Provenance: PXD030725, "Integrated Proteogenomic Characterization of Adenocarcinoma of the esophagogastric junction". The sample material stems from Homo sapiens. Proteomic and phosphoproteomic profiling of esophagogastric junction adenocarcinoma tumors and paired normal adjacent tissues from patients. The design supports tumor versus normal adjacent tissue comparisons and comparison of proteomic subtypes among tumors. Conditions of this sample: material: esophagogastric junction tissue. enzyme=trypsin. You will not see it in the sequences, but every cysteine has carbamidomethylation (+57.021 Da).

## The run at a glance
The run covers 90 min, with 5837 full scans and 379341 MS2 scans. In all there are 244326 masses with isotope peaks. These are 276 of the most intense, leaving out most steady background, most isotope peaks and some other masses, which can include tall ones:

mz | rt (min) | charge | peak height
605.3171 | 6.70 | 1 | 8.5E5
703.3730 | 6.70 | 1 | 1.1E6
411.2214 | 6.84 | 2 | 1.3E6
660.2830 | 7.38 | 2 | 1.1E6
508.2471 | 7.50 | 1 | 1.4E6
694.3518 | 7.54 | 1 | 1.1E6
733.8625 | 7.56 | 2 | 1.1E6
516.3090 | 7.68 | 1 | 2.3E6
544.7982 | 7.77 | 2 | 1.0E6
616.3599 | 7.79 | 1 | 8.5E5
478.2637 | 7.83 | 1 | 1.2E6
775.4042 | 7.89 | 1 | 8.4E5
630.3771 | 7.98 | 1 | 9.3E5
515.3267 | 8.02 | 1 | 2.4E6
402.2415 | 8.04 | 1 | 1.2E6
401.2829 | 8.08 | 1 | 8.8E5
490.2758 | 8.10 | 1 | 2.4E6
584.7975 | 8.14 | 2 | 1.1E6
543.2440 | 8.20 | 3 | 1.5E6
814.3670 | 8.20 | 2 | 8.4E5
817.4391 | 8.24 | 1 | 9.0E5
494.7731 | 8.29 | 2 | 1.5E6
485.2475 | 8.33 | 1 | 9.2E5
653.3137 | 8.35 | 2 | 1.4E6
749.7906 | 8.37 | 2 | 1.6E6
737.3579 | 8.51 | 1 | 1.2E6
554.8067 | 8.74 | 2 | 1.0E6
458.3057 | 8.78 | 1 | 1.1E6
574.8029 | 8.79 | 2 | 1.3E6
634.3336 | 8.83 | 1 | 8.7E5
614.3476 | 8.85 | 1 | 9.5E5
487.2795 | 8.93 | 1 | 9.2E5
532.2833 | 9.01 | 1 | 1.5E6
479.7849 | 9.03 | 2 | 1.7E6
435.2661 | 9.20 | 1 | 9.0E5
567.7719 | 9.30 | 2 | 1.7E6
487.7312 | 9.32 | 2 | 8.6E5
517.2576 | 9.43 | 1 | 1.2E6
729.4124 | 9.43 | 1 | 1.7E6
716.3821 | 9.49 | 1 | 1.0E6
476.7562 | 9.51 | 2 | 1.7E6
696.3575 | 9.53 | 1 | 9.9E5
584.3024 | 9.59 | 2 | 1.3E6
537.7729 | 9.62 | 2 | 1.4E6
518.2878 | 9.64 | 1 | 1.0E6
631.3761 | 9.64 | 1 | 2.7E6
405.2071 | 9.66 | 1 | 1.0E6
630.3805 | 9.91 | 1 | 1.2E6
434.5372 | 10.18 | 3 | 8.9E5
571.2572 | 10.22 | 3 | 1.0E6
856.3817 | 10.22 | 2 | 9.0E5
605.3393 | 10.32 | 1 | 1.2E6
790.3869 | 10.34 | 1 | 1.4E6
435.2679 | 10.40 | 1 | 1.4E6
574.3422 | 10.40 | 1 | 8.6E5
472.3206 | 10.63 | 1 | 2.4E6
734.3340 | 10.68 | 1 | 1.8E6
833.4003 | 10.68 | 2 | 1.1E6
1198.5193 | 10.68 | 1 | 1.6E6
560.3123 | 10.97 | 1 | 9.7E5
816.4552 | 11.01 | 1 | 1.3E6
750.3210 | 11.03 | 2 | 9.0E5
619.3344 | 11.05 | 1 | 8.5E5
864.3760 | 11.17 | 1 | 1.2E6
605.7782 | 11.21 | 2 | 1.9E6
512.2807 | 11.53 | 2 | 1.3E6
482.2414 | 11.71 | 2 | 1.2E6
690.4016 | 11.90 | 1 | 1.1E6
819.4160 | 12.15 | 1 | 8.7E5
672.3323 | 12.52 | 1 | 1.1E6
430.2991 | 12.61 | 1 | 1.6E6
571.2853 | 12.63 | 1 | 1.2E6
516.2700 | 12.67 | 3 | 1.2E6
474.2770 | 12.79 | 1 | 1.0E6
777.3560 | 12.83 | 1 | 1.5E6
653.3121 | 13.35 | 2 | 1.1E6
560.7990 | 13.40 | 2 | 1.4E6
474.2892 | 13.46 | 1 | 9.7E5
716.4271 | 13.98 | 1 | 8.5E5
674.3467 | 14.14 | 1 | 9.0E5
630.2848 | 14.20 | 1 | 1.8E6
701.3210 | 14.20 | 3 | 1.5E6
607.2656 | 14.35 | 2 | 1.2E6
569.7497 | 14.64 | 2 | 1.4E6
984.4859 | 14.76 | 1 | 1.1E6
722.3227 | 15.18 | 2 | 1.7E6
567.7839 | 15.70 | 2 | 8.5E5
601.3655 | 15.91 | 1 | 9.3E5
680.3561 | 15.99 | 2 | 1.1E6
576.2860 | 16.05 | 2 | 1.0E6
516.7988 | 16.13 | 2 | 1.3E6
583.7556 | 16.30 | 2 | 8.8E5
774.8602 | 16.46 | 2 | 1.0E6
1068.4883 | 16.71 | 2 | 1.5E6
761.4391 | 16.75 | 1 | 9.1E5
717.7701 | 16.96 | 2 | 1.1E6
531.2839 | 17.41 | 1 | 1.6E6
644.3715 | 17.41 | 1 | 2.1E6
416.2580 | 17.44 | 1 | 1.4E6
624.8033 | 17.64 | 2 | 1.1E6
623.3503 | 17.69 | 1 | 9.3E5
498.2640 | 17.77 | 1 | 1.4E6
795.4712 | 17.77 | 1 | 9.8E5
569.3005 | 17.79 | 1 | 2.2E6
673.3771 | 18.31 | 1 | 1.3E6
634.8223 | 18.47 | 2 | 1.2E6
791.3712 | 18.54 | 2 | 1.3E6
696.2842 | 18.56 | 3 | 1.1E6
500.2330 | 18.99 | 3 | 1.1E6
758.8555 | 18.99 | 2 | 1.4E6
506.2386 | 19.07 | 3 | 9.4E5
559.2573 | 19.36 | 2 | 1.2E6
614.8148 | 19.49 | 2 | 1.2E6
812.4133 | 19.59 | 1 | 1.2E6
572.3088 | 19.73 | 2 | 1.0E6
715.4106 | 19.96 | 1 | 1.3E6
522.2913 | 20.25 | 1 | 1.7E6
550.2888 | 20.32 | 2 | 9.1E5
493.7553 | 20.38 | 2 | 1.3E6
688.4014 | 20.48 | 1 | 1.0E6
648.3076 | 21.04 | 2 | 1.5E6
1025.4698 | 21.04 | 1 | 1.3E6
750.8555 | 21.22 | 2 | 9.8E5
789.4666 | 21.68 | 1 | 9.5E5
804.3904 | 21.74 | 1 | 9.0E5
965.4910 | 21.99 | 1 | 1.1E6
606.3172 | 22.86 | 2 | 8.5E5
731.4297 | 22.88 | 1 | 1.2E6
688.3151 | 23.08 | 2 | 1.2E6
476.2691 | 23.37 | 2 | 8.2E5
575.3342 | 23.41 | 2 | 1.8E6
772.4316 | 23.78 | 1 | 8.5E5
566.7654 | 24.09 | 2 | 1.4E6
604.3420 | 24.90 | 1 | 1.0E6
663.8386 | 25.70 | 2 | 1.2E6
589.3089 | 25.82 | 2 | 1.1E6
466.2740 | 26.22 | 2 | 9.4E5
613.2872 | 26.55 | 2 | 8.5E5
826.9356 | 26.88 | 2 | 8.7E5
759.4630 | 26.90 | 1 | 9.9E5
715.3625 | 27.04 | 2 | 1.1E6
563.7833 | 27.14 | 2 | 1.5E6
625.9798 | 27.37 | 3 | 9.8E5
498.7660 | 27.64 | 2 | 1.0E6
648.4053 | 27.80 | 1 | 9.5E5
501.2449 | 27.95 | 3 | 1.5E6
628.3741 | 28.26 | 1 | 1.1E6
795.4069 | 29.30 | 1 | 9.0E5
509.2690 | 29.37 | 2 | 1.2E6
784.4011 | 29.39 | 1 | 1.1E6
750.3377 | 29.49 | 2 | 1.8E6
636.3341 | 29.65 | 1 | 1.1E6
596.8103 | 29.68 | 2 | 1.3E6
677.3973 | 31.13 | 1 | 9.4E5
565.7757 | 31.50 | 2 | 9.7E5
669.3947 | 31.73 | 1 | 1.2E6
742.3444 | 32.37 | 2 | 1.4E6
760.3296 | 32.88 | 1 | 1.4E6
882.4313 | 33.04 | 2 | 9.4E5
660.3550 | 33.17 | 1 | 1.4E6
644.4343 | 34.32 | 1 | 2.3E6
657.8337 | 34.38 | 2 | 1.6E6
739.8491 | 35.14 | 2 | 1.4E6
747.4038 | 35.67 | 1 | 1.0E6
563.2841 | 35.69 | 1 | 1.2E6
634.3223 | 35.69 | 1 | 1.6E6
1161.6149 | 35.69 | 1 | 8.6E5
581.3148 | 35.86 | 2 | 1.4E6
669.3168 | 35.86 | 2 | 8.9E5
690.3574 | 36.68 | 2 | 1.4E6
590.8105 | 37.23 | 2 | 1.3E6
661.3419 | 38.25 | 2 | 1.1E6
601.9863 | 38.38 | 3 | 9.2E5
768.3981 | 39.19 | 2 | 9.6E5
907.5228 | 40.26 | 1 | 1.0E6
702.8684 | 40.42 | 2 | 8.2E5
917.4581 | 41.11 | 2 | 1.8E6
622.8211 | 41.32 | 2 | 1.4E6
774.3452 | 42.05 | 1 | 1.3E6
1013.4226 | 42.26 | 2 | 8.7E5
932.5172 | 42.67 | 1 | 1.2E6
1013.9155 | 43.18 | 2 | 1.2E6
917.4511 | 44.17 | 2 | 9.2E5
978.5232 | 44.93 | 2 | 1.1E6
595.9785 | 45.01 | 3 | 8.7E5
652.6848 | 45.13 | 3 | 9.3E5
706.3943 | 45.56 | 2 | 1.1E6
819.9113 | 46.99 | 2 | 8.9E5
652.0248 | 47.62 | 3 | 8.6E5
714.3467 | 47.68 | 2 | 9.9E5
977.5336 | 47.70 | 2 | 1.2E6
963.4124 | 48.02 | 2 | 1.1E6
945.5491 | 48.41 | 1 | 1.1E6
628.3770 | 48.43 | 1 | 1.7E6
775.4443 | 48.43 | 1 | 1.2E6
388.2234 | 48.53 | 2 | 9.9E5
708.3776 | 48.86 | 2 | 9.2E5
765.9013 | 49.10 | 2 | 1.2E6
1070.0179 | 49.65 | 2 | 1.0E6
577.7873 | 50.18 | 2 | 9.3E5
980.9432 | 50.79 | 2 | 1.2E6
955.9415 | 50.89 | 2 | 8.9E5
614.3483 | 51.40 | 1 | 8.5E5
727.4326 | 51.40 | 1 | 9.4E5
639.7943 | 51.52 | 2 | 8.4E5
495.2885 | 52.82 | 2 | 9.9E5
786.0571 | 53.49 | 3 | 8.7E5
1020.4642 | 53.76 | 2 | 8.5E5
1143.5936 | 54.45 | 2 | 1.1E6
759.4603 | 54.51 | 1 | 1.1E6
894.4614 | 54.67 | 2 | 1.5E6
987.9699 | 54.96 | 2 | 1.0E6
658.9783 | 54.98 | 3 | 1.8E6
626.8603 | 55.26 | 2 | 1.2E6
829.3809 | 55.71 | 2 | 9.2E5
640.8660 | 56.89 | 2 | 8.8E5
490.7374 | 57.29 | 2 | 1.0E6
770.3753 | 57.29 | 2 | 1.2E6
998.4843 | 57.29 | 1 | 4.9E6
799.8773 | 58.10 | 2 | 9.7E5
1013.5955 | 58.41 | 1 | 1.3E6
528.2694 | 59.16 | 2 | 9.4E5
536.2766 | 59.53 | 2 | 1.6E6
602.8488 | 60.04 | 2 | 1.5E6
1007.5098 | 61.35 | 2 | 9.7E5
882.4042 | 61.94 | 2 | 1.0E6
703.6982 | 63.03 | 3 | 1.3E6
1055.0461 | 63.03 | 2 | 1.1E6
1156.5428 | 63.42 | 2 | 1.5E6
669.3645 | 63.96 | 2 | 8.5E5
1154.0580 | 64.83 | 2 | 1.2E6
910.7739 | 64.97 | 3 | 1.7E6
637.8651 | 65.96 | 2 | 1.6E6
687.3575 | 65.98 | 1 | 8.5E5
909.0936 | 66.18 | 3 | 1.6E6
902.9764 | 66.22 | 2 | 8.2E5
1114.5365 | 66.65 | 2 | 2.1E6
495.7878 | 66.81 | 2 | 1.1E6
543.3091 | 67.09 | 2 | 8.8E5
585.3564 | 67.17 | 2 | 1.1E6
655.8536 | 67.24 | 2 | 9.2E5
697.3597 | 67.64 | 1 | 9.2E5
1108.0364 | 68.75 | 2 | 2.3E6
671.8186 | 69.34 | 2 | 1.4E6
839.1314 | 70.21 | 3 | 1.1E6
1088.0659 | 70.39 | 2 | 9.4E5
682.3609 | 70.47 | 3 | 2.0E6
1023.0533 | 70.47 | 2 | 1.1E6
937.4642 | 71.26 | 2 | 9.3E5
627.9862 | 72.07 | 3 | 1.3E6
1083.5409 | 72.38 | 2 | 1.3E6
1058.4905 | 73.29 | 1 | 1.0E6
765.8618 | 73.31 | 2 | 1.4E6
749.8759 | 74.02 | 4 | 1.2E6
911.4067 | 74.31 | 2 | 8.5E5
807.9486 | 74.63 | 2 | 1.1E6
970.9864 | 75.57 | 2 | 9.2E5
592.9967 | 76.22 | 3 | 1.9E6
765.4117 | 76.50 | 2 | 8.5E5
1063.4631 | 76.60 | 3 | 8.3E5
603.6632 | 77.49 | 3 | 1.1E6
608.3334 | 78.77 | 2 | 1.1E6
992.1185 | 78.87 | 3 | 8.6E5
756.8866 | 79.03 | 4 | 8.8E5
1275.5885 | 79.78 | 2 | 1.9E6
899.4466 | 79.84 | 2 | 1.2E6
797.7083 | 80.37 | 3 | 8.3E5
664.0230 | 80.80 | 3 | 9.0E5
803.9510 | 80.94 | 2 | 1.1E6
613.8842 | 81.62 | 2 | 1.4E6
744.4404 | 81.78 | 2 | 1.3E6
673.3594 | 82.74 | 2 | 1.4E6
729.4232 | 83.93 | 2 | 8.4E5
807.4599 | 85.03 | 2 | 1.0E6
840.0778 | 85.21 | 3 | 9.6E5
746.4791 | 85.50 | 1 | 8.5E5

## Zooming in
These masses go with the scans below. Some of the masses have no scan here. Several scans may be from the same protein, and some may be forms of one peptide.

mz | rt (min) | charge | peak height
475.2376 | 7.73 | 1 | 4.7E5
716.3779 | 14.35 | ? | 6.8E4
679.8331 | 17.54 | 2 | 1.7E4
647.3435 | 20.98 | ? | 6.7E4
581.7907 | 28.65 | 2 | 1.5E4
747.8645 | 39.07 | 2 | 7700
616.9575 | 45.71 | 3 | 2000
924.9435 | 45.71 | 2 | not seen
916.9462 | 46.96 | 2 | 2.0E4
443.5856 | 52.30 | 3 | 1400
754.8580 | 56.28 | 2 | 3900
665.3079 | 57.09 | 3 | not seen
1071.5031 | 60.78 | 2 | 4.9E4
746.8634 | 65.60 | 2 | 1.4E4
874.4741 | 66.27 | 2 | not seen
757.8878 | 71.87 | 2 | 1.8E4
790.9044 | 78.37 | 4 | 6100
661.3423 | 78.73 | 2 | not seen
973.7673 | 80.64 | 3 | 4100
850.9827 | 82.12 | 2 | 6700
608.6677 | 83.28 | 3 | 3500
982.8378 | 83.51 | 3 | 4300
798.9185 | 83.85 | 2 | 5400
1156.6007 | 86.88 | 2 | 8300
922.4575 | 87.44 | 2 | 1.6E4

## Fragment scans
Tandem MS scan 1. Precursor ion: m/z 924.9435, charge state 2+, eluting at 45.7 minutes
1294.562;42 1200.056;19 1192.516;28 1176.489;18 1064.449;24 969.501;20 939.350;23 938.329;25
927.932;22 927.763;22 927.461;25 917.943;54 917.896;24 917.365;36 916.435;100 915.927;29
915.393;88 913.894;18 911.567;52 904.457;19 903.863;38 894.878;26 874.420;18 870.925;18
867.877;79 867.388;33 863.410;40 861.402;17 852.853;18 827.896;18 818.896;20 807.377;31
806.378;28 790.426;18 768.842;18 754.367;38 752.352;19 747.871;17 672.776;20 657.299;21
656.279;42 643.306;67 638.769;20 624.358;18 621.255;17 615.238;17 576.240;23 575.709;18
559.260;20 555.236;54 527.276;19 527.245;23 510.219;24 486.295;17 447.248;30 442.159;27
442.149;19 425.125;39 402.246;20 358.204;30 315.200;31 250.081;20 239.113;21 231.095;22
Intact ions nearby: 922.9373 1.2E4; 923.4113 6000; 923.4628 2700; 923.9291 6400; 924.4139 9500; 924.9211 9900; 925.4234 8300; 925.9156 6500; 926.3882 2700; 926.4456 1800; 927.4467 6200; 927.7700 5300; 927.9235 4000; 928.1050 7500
Top hit: THSSYCSDPNLVLDLK
Estimated probability: 90%
Peak identities: {"b2": 239.113, "b5": 576.240, "b12-NH3²⁺": 672.776, "y15²⁺": 874.420, "y8": 911.567, "prec-H2O²⁺": 915.927, "prec-NH3²⁺": 916.435, "b8": 938.329}
Probably co-isolated: NPDDITQEEYGEFYK (2+, m/z 924.40): b4 442.159, b5 555.236, y5 643.306, y8 1064.449, y9 1192.516

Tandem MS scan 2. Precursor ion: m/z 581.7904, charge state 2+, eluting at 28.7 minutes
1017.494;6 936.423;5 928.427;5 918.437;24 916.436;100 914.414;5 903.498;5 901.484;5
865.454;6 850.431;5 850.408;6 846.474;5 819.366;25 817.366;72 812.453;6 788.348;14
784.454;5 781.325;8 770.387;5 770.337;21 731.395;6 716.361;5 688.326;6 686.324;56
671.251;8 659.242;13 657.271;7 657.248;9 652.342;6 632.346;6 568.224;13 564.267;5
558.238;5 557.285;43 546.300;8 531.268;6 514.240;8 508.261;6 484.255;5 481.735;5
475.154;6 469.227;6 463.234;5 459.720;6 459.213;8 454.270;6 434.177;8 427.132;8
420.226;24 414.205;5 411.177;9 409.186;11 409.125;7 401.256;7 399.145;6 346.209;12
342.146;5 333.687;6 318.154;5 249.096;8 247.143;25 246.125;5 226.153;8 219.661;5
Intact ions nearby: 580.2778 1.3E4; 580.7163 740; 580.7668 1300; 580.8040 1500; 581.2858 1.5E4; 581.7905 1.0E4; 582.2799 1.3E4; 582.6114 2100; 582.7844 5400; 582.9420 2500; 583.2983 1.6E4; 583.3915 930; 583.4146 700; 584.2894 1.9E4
Top hit: FVVMEHCLK
Estimated probability: 99%
Peak identities: {"b2": 247.143, "b3": 346.209, "y6²⁺": 409.186, "int(HCL)": 411.177, "y3": 420.226, "y8²⁺": 508.261, "y4": 557.285, "y5": 686.324, "y6": 817.366, "y7": 916.436}

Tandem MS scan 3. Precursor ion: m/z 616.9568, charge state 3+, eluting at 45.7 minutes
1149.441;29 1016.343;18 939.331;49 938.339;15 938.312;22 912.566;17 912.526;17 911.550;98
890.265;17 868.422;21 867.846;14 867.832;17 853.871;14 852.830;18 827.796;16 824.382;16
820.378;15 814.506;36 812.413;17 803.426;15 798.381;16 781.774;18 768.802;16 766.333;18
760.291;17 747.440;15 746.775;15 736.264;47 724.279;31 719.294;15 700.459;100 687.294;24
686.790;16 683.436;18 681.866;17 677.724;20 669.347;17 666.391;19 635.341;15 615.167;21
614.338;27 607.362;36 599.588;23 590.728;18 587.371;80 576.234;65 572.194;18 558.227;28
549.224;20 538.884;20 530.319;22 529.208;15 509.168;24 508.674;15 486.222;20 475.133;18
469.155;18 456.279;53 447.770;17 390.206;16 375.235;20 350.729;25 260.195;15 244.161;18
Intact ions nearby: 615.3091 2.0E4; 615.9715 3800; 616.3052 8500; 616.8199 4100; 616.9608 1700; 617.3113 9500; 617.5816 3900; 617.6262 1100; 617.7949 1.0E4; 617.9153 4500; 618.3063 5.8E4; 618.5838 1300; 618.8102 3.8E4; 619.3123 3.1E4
The same neutral mass as scan 1, in a different charge state and at about the same time. Recurring here: scan 1's b5, b8 and y8.
Top hit: THSSYCSDPNLVLDLK
Estimated probability: 90%
Peak identities: {"y2": 260.195, "y6²⁺": 350.729, "y8-NH3²⁺": 447.770, "y8²⁺": 456.279, "b5-H2O": 558.227, "b5": 576.234, "y5": 587.371, "y6-NH3": 683.436, "y6": 700.459, "b6": 736.264, "y7": 814.506, "y8": 911.550, "b8": 938.339, "b10": 1149.441}

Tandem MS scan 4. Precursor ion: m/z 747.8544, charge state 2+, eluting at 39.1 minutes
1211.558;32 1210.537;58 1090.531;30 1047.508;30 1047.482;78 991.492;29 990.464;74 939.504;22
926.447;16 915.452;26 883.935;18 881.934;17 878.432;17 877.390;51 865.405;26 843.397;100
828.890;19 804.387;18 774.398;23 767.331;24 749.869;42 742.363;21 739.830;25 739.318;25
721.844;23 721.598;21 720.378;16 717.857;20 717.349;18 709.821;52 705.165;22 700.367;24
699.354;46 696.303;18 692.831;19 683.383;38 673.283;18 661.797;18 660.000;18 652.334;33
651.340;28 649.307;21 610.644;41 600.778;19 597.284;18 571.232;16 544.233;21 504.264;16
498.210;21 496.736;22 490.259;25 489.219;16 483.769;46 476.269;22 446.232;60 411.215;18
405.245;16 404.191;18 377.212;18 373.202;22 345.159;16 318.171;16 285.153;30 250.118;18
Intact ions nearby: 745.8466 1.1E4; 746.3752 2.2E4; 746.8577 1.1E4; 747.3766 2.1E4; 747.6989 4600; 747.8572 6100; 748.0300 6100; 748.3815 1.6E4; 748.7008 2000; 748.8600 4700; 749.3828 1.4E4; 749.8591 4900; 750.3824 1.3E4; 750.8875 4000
Top hit: NAVYGIDAMNPSSR
Estimated probability: 90%
Peak identities: {"b3": 285.153, "y4": 446.232, "b8": 804.387, "y8": 877.390, "y9": 990.464, "y10": 1047.482, "y11": 1210.537}

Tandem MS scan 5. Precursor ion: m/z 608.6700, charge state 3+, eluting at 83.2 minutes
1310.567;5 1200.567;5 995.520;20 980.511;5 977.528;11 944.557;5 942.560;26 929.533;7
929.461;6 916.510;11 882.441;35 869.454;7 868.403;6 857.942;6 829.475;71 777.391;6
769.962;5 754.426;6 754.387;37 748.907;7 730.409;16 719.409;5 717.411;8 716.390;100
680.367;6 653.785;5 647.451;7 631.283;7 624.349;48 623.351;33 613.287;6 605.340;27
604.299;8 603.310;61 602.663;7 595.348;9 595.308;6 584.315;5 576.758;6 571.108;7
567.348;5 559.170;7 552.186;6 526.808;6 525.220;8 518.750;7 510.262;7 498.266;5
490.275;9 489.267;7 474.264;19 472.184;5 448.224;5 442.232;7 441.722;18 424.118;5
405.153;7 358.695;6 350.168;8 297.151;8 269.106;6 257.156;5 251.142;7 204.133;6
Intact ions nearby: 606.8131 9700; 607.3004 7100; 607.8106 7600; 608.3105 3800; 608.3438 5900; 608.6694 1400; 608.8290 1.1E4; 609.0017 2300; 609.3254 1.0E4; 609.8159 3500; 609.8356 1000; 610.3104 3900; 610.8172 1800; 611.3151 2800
Top hit: HLATSLMQLLLEAEVR
Estimated probability: 99%
Peak identities: {"y2-NH3": 257.156, "y6²⁺": 358.695, "b8²⁺": 441.722, "y4": 474.264, "b9-H2O²⁺": 489.267, "b9²⁺": 498.266, "b5": 510.262, "y9-H2O²⁺": 526.808, "a6": 595.348, "prec-H2O³⁺": 602.663, "y5": 603.310, "b6-H2O": 605.340, "b6": 623.351, "y6": 716.390, "b7": 754.387, "y7": 829.475, "b8": 882.441, "y8": 942.560, "b9-H2O": 977.528, "b9": 995.520}

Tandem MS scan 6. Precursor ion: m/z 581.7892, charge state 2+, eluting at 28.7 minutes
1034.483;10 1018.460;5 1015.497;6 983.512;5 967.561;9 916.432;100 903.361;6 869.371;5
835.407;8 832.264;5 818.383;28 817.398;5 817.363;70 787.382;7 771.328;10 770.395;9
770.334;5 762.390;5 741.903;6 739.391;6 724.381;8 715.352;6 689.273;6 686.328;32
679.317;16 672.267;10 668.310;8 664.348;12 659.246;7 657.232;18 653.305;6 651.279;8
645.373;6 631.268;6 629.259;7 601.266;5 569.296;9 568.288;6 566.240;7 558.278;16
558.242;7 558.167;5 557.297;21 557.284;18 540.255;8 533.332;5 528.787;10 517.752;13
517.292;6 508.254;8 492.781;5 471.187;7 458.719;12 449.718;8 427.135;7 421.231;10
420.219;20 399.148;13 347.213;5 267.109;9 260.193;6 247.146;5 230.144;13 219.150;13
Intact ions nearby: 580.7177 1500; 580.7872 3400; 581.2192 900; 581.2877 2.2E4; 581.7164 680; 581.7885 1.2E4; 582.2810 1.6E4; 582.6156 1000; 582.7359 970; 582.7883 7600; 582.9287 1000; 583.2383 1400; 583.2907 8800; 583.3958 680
Same precursor as scan 2 and at about the same time. Recurring here: that scan's b2, y3, y4, y5, y6, y7 and y8²⁺.
Top hit: FVVMEHCLK
Estimated probability: 99%
Peak identities: {"a2": 219.150, "b2": 247.146, "y2": 260.193, "int(EH)": 267.109, "y3": 420.219, "int(EHC)": 427.135, "y7-H2O²⁺": 449.718, "y7²⁺": 458.719, "y8²⁺": 508.254, "y4-NH3": 540.255, "y4": 557.284, "y5-H2O": 668.310, "y5": 686.328, "y6": 817.363, "y7": 916.432, "y8": 1015.497}

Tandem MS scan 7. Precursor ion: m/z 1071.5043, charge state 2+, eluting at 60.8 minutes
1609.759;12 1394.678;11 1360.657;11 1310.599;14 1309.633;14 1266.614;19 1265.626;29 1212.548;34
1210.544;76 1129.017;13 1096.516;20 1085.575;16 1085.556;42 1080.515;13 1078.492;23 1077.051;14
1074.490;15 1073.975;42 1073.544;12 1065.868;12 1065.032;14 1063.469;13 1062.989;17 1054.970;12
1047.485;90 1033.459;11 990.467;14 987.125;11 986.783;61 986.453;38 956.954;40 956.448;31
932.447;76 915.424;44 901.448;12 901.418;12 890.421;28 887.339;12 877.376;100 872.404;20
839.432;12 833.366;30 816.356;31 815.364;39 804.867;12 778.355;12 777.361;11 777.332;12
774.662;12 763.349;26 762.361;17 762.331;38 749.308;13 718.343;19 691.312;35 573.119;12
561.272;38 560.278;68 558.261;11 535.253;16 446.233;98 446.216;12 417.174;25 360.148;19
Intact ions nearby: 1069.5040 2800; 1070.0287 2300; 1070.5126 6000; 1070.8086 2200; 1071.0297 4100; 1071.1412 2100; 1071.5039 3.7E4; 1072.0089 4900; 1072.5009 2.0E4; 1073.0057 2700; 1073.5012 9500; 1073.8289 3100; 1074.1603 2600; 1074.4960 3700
Relative to scan 4, this peptide measures about 647.30 Da heavier. Recurring here: scan 4's y4, y8, y9, y10 and y11. Shifted by that mass: that scan's b3 to 932.447 (b9 here).
Top hit: ETFGVNNAVYGIDAMNPSSR
Estimated probability: 99%
Peak identities: {"b3-H2O": 360.148, "b4-H2O": 417.174, "y4": 446.233, "y5": 560.278, "y6": 691.312, "b7": 762.331, "y7": 762.361, "y15²⁺": 804.867, "b8-H2O": 815.364, "b8-NH3": 816.356, "b8": 833.366, "y8": 877.376, "b9-NH3": 915.424, "b9": 932.447, "y18²⁺": 956.448, "y18²⁺ iso1": 956.954, "y9": 990.467, "y10": 1047.485, "prec-NH3²⁺": 1062.989, "b10-NH3": 1078.492, "y11": 1210.544, "b12": 1265.626, "y12": 1309.633}

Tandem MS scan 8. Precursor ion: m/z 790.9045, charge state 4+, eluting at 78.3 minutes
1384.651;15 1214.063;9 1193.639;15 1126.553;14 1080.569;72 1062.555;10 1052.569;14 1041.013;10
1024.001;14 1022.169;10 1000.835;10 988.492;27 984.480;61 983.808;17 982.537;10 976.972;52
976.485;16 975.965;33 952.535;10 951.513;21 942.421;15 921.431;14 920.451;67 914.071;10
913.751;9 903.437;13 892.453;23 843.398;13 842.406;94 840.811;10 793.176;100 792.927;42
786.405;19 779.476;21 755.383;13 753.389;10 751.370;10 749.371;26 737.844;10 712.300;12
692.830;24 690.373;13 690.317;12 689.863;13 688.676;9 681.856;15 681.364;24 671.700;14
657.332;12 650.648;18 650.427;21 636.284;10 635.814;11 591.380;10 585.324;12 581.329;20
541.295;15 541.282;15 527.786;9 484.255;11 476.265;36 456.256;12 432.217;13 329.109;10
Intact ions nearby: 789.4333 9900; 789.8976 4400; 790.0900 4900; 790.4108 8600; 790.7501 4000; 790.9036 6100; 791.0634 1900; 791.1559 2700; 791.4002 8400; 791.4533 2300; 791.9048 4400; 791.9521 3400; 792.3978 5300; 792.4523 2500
Top hit: VVVRPVEDGEIQGVWLLTEVDHWNNEK
Estimated probability: 99%
Peak identities: {"int(GVWL)": 456.256, "b9²⁺": 476.265, "y10²⁺": 636.284, "b6": 650.427, "b13-NH3²⁺": 681.364, "b13²⁺": 689.863, "y5": 690.317, "y11²⁺": 692.830, "y12²⁺": 749.371, "b7": 779.476, "prec-H2O⁴⁺": 786.405, "y13²⁺": 842.406, "y15²⁺": 920.451, "y7": 942.421, "b9": 951.513, "y16-NH3²⁺": 975.965, "y16²⁺": 984.480, "y17²⁺": 1041.013, "a10": 1052.569, "b10-H2O": 1062.555, "b10": 1080.569, "b11": 1193.639, "y11": 1384.651}

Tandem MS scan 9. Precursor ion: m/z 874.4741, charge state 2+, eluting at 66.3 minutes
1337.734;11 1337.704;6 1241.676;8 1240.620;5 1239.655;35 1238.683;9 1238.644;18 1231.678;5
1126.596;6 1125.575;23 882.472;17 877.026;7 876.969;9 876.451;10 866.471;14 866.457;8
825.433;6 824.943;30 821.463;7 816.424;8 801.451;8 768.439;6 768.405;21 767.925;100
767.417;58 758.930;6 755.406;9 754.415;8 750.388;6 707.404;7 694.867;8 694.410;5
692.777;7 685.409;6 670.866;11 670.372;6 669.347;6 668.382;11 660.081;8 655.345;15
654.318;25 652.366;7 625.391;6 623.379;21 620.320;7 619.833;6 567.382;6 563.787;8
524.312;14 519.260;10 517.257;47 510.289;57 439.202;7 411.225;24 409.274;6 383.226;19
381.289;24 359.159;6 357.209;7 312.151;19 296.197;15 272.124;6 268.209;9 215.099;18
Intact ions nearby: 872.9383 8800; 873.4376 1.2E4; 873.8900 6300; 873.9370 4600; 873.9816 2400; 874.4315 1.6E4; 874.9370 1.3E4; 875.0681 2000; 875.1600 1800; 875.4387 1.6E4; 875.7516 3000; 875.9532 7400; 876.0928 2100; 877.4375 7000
Top hit: VDPVVIMQVIHPDGTK
Estimated probability: 99%
Peak identities: {"b2": 215.099, "int(PVV)": 296.197, "b3": 312.151, "a4": 383.226, "b4": 411.225, "b5": 510.289, "y5": 517.257, "y11²⁺": 619.833, "b6": 623.379, "y6": 654.318, "int(PVVIMQ)": 668.382, "y7-NH3": 750.388, "b7": 754.415, "y7": 767.417, "y15-NH3²⁺": 816.424, "y15²⁺": 824.943, "y8": 866.471, "b8": 882.472, "y10": 1125.575, "b11": 1231.678, "y11": 1238.644, "y12": 1337.734}

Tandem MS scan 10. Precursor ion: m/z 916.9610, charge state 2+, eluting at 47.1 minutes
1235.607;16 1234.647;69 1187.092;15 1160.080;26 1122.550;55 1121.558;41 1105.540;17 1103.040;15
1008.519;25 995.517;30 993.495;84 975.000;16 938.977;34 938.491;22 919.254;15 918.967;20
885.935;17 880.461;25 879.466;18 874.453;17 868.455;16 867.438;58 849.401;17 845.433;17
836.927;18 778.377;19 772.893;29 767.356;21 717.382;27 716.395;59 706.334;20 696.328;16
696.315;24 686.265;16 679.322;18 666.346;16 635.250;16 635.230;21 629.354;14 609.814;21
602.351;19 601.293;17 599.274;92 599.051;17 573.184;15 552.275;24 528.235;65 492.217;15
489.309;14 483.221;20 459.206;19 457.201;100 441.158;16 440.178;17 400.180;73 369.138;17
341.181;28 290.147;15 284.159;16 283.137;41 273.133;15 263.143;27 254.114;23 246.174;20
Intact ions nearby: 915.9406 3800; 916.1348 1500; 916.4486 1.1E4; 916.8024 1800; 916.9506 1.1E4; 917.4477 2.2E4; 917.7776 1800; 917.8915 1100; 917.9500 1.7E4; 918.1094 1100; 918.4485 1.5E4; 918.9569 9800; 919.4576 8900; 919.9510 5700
Top hit: (+42.01)-TQQGAALQNYNNELVK
Estimated probability: 99%
Peak identities: {"b2-H2O": 254.114, "b3": 400.180, "b4-NH3": 440.178, "b4": 457.201, "b5": 528.235, "y9-H2O²⁺": 552.275, "b6": 599.274, "y5": 602.351, "y6": 716.395, "y13²⁺": 717.382, "y14-NH3²⁺": 772.893, "y15-NH3²⁺": 836.927, "y15²⁺": 845.433, "y7": 879.466, "y8": 993.495, "y9": 1121.558, "y10": 1234.647}

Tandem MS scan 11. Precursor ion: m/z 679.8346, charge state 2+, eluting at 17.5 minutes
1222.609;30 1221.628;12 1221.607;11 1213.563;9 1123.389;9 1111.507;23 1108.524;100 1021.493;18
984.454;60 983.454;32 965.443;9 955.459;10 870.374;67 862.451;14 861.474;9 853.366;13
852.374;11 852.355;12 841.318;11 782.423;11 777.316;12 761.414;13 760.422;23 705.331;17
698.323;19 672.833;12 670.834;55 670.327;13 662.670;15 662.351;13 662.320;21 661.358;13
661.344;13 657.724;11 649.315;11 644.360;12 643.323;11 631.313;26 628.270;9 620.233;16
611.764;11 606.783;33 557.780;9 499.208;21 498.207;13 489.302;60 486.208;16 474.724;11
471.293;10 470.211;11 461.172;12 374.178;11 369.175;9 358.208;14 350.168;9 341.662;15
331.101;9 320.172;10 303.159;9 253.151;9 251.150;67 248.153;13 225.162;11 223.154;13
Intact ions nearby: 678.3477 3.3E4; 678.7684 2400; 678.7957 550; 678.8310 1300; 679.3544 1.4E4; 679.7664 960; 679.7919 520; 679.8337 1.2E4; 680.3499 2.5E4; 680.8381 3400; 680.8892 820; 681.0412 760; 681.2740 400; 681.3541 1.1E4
Top hit: HLSCTVGDLQTK
Estimated probability: 99%
Peak identities: {"a2": 223.154, "b2": 251.150, "b3-H2O": 320.172, "y3-H2O": 358.208, "b7-H2O²⁺": 369.175, "y4-H2O": 471.293, "y4": 489.302, "b4": 498.207, "b11²⁺": 606.783, "y6": 661.358, "a6": 670.327, "prec-H2O²⁺": 670.834, "b6": 698.323, "y7": 760.422, "b8-H2O": 852.374, "y8": 861.474, "b8": 870.374, "a9": 955.459, "b9-H2O": 965.443, "b9": 983.454, "y9": 1021.493, "y10": 1108.524, "b10": 1111.507, "y11": 1221.607}

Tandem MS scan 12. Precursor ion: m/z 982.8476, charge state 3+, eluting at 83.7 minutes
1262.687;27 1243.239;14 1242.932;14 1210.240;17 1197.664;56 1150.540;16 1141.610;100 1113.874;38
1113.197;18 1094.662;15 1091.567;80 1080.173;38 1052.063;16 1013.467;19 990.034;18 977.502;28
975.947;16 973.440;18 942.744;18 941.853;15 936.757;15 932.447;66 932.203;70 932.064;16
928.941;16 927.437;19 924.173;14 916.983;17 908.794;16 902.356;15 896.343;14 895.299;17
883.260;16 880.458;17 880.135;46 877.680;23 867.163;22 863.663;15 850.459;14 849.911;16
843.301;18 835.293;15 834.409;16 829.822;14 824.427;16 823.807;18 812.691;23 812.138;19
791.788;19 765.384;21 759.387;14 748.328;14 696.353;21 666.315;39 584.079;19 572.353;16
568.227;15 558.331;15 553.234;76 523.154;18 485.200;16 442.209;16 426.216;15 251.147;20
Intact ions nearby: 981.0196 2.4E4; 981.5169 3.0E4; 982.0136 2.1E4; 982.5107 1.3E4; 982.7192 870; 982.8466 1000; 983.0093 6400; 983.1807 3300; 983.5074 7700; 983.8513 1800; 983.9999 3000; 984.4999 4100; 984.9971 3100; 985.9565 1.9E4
Top hit: YFNQIVGFFVVEDHILHTTQGLVNR
Estimated probability: 60%
Peak identities: {"b4": 553.234, "y5": 558.331, "b5": 666.315, "b6": 765.384, "y19²⁺": 1091.567}

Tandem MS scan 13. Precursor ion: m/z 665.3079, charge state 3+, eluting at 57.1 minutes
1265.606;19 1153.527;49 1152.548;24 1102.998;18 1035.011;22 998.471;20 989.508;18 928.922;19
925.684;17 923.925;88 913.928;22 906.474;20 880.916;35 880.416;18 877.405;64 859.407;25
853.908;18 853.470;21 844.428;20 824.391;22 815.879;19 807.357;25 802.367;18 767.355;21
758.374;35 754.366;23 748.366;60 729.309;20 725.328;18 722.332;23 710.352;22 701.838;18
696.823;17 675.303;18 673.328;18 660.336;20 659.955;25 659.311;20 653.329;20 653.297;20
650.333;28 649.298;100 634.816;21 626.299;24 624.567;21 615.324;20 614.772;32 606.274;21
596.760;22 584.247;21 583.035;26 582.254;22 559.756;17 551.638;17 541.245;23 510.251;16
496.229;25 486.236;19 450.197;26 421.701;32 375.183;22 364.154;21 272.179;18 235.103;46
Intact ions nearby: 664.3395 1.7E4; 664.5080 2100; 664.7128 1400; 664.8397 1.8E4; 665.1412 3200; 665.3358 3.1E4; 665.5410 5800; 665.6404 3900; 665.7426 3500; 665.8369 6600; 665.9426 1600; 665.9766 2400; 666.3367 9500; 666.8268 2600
Top hit: FSEDLHLSSTEVDDMIR
Estimated probability: 99%
Peak identities: {"b2": 235.103, "b3": 364.154, "b7²⁺": 421.701, "b11-H2O²⁺": 614.772, "y5": 649.298, "prec-H2O³⁺": 659.311, "b12²⁺": 673.328, "y12²⁺": 701.838, "b6": 729.309, "y6": 748.366, "y13²⁺": 758.374, "y14²⁺": 815.879, "b7-H2O": 824.391, "y7-H2O": 859.407, "y7": 877.405, "y15²⁺": 880.416, "y15²⁺ iso1": 880.916, "y16²⁺": 923.925, "b9-H2O": 998.471, "y11": 1265.606}

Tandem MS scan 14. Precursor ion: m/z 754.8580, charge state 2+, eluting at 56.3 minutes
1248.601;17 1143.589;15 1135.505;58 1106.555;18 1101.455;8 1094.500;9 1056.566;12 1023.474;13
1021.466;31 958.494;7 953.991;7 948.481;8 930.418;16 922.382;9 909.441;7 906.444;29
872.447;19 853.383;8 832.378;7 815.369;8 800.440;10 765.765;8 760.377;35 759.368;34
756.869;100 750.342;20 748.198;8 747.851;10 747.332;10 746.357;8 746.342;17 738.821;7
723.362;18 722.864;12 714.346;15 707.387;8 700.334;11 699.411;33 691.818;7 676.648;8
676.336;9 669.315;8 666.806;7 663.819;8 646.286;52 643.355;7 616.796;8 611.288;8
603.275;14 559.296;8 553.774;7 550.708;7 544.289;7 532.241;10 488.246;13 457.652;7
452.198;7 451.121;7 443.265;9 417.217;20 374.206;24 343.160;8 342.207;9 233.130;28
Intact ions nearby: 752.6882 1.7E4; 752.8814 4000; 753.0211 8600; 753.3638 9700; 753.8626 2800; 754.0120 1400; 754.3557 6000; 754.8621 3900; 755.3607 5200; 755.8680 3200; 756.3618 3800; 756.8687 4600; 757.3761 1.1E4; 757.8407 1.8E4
Top hit: M(+15.99)LLNDFLNDQNR
Estimated probability: 99%
Peak identities: {"a2": 233.130, "int(LND)": 343.160, "b3": 374.206, "y3": 417.217, "b4": 488.246, "y4": 532.241, "b5": 603.275, "y5": 646.286, "prec-NH3²⁺": 746.342, "b6": 750.342, "y6": 759.368, "y7": 906.444, "y8": 1021.466, "y9": 1135.505, "y10": 1248.601}

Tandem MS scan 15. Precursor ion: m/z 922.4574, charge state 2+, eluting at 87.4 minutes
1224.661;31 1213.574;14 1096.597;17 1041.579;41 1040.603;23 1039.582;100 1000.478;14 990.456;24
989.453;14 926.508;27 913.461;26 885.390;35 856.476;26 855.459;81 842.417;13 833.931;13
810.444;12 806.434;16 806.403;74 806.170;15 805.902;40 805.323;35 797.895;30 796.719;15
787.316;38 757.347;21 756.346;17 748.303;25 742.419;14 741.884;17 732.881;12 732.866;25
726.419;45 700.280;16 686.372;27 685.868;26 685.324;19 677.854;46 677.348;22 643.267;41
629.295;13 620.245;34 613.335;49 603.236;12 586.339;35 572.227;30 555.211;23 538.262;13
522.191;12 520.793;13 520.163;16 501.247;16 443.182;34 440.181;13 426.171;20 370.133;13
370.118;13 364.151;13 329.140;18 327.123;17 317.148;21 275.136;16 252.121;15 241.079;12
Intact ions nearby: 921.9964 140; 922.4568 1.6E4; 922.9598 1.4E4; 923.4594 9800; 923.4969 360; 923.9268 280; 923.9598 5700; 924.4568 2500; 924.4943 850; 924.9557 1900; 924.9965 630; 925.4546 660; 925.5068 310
Top hit: TPMGLLLEALGQEQEAGS
Estimated probability: 90%
Peak identities: {"y6-NH3": 603.236, "b6": 613.335, "y6": 620.245, "b7": 726.419, "y7": 748.303, "y8-H2O": 787.316, "y8": 805.323, "b8": 855.459, "prec-H2O²⁺": 913.461, "b9": 926.508, "y10": 989.453, "b10": 1039.582, "b11": 1096.597, "y12-H2O": 1213.574, "b12": 1224.661}

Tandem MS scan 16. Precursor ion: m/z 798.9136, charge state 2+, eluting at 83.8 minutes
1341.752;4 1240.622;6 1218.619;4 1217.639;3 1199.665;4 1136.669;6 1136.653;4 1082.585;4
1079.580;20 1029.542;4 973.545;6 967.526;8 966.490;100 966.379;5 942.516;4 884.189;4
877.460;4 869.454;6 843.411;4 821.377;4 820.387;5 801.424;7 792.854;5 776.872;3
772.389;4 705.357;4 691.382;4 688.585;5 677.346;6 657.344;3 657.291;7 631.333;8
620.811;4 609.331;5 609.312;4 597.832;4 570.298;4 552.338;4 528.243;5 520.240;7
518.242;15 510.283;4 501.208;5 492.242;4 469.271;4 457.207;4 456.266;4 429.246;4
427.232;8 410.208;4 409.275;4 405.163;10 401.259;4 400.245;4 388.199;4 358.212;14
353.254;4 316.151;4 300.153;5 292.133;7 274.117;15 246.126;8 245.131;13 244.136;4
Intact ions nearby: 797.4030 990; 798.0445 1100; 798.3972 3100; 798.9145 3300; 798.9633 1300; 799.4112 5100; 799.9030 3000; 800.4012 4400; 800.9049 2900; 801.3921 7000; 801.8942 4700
Top hit: LMLCLPVLEMYSK
Estimated probability: 99%
Peak identities: {"b2": 245.131, "b3": 358.212, "int(MLC)": 405.163, "b4": 518.242, "y4": 528.243, "int(PVLEM)": 570.298, "b5": 631.333, "y5": 657.291, "y7": 869.454, "y8": 966.490, "y9": 1079.580}

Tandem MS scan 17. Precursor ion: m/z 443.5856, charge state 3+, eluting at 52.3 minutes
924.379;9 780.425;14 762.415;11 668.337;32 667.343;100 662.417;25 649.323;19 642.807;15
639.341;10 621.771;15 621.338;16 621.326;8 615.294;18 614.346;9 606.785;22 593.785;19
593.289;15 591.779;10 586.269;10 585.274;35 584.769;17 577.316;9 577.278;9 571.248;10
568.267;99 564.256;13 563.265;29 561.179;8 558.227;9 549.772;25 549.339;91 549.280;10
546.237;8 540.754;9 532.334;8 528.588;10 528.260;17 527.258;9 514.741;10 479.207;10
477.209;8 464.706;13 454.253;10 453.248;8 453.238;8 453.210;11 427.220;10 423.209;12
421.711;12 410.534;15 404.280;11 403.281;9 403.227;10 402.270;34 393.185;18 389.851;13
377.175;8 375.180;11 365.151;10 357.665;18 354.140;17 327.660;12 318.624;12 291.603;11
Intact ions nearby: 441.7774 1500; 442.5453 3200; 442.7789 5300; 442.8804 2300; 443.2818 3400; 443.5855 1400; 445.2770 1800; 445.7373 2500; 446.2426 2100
Top hit: TIHTDVLFGVVK
Estimated probability: 90%
Peak identities: {"int(HTD)": 354.140, "y4": 402.270, "int(HTDV)": 453.210, "b4": 453.248, "y5": 549.339, "b5": 568.267, "a6": 639.341, "b6-H2O": 649.323, "y6": 662.417, "b6": 667.343, "b7-H2O": 762.415, "b7": 780.425}

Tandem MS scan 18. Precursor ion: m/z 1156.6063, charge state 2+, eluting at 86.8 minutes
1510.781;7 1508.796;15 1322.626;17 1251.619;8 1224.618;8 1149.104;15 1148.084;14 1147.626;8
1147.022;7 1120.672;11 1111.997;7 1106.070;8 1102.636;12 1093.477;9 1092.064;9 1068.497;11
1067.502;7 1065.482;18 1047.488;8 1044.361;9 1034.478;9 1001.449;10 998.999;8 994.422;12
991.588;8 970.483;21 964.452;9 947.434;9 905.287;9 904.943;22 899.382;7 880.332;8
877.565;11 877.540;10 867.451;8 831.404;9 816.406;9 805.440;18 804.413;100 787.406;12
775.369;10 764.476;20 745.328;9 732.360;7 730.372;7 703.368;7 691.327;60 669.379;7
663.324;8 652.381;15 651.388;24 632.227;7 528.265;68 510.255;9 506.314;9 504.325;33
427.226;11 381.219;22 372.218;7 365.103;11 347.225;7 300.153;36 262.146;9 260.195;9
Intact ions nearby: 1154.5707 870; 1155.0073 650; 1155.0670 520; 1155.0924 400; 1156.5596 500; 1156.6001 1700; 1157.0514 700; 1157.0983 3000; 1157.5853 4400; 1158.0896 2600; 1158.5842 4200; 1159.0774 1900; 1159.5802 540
Top hit: TPTVEYICTQQNILFMLLK
Estimated probability: 99%
Peak identities: {"y2": 260.195, "b3": 300.153, "b4-H2O": 381.219, "y4": 504.325, "b5-H2O": 510.255, "b5": 528.265, "y5": 651.388, "b6": 691.327, "int(PTVEYI)": 703.368, "y6": 764.476, "b7": 804.413, "y7": 877.565, "b8": 964.452, "y8": 991.588, "b9-H2O": 1047.488, "b9": 1065.482, "y9-NH3": 1102.636, "y18²⁺": 1106.070, "prec-NH3²⁺": 1148.084, "y12": 1508.796}

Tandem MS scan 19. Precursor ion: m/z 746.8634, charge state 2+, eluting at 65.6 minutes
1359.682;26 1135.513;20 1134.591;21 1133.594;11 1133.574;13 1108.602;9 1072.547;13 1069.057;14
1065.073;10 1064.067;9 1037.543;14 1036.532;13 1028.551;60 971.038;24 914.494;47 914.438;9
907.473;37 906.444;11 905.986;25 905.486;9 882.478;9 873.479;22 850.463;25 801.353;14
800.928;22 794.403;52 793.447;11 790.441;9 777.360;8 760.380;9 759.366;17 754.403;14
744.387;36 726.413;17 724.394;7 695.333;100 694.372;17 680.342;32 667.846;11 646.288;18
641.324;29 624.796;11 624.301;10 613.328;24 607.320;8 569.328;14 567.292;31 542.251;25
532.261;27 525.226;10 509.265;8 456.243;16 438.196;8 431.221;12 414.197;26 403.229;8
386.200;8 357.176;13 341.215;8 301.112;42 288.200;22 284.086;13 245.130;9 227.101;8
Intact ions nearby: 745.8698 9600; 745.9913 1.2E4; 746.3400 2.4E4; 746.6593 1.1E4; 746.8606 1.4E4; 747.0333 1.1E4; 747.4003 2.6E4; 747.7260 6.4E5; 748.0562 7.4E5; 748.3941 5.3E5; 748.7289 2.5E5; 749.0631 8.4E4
Compared with scan 14, the neutral mass is about 15.99 Da lighter. Recurring here: that scan's y5, y6, y7 and y9.
Top hit: MLLNDFLNDQNR
Estimated probability: 90%
Peak identities: {"b2": 245.130, "y10²⁺": 624.796, "y5": 646.288, "y6": 759.366, "y7": 906.444, "y9": 1135.513}
Probably co-isolated: NADLQVLKPEPELVYEDLR (3+, m/z 747.73): y2 288.200, b3 301.112, y3 403.229, b4 414.197, b5 542.251, b6 641.324, y5 695.333, b7 754.403, y6 794.403, y8 1036.532, y9 1133.574

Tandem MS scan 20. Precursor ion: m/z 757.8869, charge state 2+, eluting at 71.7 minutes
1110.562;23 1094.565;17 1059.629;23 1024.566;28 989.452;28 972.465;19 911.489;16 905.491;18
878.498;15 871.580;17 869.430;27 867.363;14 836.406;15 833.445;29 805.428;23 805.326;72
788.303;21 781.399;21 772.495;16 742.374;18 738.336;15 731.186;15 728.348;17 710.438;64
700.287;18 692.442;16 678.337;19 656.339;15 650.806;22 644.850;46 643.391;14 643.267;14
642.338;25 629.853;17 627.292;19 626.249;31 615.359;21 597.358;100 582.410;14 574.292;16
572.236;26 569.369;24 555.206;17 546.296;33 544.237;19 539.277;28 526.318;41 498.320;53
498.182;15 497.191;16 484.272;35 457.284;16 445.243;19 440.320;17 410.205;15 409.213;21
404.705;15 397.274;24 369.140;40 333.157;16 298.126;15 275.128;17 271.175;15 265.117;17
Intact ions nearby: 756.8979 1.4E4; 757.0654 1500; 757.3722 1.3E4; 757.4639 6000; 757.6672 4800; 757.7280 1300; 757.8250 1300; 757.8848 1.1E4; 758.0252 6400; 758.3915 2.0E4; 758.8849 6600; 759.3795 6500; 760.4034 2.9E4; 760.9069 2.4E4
Compared with scan 15, this peptide measures about 329.14 Da lighter. Shared peaks include that scan's y8 and y10. Shifted by that mass: that scan's b7 to 397.274 (b4 here), b8 to 526.318 (b5 here), b9 to 597.358 (b6 here), b10 to 710.438 (b7 here).
Top hit: GLLLEALGQEQEAGS
Estimated probability: 65%
Peak identities: {"b4": 397.274, "b5": 526.318, "b6": 597.358, "b7-H2O": 692.442, "b7": 710.438, "y8-NH3": 788.303, "y8": 805.326, "b9-NH3": 878.498, "y10": 989.452, "b10": 1024.566}

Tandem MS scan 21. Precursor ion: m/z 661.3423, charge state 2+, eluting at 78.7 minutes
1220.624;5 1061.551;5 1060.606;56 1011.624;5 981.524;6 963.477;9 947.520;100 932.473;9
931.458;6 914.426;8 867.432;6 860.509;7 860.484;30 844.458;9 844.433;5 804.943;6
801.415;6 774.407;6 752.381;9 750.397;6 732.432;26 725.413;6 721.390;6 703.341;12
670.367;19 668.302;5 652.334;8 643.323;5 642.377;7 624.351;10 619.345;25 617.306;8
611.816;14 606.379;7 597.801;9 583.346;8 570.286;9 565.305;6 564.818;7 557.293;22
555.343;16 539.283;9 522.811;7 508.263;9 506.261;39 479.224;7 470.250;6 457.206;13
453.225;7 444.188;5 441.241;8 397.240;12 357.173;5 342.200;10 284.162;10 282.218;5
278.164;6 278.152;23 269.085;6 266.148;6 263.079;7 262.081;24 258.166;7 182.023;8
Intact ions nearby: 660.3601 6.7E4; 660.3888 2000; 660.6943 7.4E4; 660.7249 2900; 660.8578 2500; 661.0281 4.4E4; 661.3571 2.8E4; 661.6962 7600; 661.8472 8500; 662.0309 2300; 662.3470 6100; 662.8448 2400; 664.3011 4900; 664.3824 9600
Top hit: TCLSQLLDIMK
Estimated probability: 99%
Peak identities: {"b2": 262.081, "y2": 278.152, "int(LLD)": 342.200, "b4-H2O": 444.188, "y4": 506.261, "y5": 619.345, "prec-H2O²⁺": 652.334, "b6": 703.341, "y6": 732.432, "y7": 860.484, "b8-NH3": 914.426, "b8": 931.458, "y8": 947.520, "y9": 1060.606, "y10": 1220.624}

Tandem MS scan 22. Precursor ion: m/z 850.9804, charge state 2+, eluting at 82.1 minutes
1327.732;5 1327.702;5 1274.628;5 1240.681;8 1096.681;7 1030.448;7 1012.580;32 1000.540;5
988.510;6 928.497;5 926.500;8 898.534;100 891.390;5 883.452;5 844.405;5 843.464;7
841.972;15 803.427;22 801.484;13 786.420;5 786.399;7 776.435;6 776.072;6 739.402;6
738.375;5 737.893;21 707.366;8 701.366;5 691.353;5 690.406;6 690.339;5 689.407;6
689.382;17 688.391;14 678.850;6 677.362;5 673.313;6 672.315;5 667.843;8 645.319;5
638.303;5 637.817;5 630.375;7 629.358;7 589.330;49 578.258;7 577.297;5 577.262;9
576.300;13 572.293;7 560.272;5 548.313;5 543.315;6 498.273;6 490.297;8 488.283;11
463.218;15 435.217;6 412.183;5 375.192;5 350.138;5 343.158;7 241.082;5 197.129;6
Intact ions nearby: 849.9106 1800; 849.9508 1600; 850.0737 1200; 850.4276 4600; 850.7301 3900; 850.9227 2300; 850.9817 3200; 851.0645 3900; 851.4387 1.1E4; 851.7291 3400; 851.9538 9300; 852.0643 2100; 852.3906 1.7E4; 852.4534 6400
Top hit: ILFSDLNPLVTLGGNK
Estimated probability: 99%
Peak identities: {"int(DLN)": 343.158, "y4": 375.192, "int(LFSD)": 463.218, "y5": 488.283, "y10-NH3²⁺": 498.273, "y6-NH3": 572.293, "b5": 576.300, "y6": 589.330, "y7": 688.391, "b6": 689.382, "y14²⁺": 737.893, "b7-NH3": 786.399, "y8": 801.484, "b7": 803.427, "prec-H2O²⁺": 841.972, "b8-NH3": 883.452, "y9": 898.534, "y10": 1012.580, "y12": 1240.681, "y13": 1327.732}

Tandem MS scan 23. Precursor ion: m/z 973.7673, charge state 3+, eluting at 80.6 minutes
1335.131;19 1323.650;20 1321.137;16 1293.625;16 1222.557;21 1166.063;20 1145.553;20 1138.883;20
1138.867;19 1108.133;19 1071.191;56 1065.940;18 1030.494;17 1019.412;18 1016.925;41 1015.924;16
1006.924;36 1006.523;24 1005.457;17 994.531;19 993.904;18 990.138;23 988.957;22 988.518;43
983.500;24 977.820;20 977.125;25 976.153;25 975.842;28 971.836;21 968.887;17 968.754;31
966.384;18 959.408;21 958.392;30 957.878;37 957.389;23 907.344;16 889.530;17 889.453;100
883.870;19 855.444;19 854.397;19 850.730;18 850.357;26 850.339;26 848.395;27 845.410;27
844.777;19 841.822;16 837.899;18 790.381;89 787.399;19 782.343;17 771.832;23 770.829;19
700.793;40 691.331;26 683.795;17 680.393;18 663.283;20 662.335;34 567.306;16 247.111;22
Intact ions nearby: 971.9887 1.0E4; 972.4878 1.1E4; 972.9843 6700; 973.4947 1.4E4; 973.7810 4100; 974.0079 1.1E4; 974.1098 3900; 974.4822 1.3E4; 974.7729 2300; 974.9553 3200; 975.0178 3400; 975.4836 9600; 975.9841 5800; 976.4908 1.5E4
Top hit: MGFCTDREDINSLCMTVVQNLMER
Estimated probability: 60%
Peak identities: {"y5": 662.335, "y6": 790.381, "b14-NH3²⁺": 841.822, "b14²⁺": 850.339, "y7": 889.453, "b15-NH3²⁺": 907.344, "b16-H2O²⁺": 957.389, "b16-NH3²⁺": 957.878, "b16²⁺": 966.384, "y8": 988.518, "b17-H2O²⁺": 1006.924, "b17²⁺": 1015.924}

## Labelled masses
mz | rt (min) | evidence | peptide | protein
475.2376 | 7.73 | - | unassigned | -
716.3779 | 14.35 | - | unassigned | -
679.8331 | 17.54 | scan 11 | HLSCTVGDLQTK | RUFY1
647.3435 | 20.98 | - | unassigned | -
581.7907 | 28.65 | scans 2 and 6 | FVVMEHCLK | RUFY1 (or a close relative)
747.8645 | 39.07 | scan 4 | NAVYGIDAMNPSSR | EIF3J
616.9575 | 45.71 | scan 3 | THSSYCSDPNLVLDLK | EXOC6B
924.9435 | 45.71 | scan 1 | THSSYCSDPNLVLDLK | EXOC6B
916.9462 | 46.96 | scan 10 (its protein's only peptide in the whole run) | (+42.01)-TQQGAALQNYNNELVK | SSNA1 (rests on one peptide)
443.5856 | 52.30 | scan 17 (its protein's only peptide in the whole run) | TIHTDVLFGVVK | DHX33 (rests on one peptide)
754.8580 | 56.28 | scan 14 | M(+15.99)LLNDFLNDQNR | HMGCS1
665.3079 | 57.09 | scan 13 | FSEDLHLSSTEVDDMIR | EXOC6B
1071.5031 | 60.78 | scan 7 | ETFGVNNAVYGIDAMNPSSR | EIF3J
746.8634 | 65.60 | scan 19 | MLLNDFLNDQNR | HMGCS1
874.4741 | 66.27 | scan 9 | VDPVVIMQVIHPDGTK | NUDT12
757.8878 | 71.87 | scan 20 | GLLLEALGQEQEAGS (uncertain) | PRAF2, if the peptide is right
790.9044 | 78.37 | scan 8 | VVVRPVEDGEIQGVWLLTEVDHWNNEK | TPRG1L
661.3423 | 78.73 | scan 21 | TCLSQLLDIMK | CCNH
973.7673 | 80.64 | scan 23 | MGFCTDREDINSLCMTVVQNLMER (uncertain) | HMGCS1, if the peptide is right
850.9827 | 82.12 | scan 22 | ILFSDLNPLVTLGGNK | NUDT12
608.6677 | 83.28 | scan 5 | HLATSLMQLLLEAEVR | EXOC6B
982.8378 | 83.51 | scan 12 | YFNQIVGFFVVEDHILHTTQGLVNR (uncertain) | EXOC6B, if the peptide is right
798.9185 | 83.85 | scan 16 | LMLCLPVLEMYSK | EXOC6B
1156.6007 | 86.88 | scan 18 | TPTVEYICTQQNILFMLLK | CAB39
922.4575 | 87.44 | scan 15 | TPMGLLLEALGQEQEAGS | PRAF2

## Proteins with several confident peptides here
- Scans 1, 3, 5, 13 and 16: 4 peptides of Exocyst complex component 6B (EXOC6B, Q9Y2D4). These scans cover residues 134-146, 387-402, 511-527 and 674-689 of its 811 residues. Scan 12 may belong here too.
- Scans 2, 6 and 11: 2 peptides of RUN and FYVE domain-containing protein 1 (RUFY1, Q96T51). These scans cover residues 149-157 and 317-328 of its 708 residues. 1 of the peptides could also come from a close relative.
- Scans 4 and 7: 2 peptides of Eukaryotic translation initiation factor 3 subunit J (EIF3J, O75822). These scans cover residues 134-153 of its 258 residues.
- Scans 9 and 22: 2 peptides of NAD-capped RNA hydrolase NUDT12 (NUDT12, Q9BQG2). These scans cover residues 151-166 and 321-336 of its 462 residues.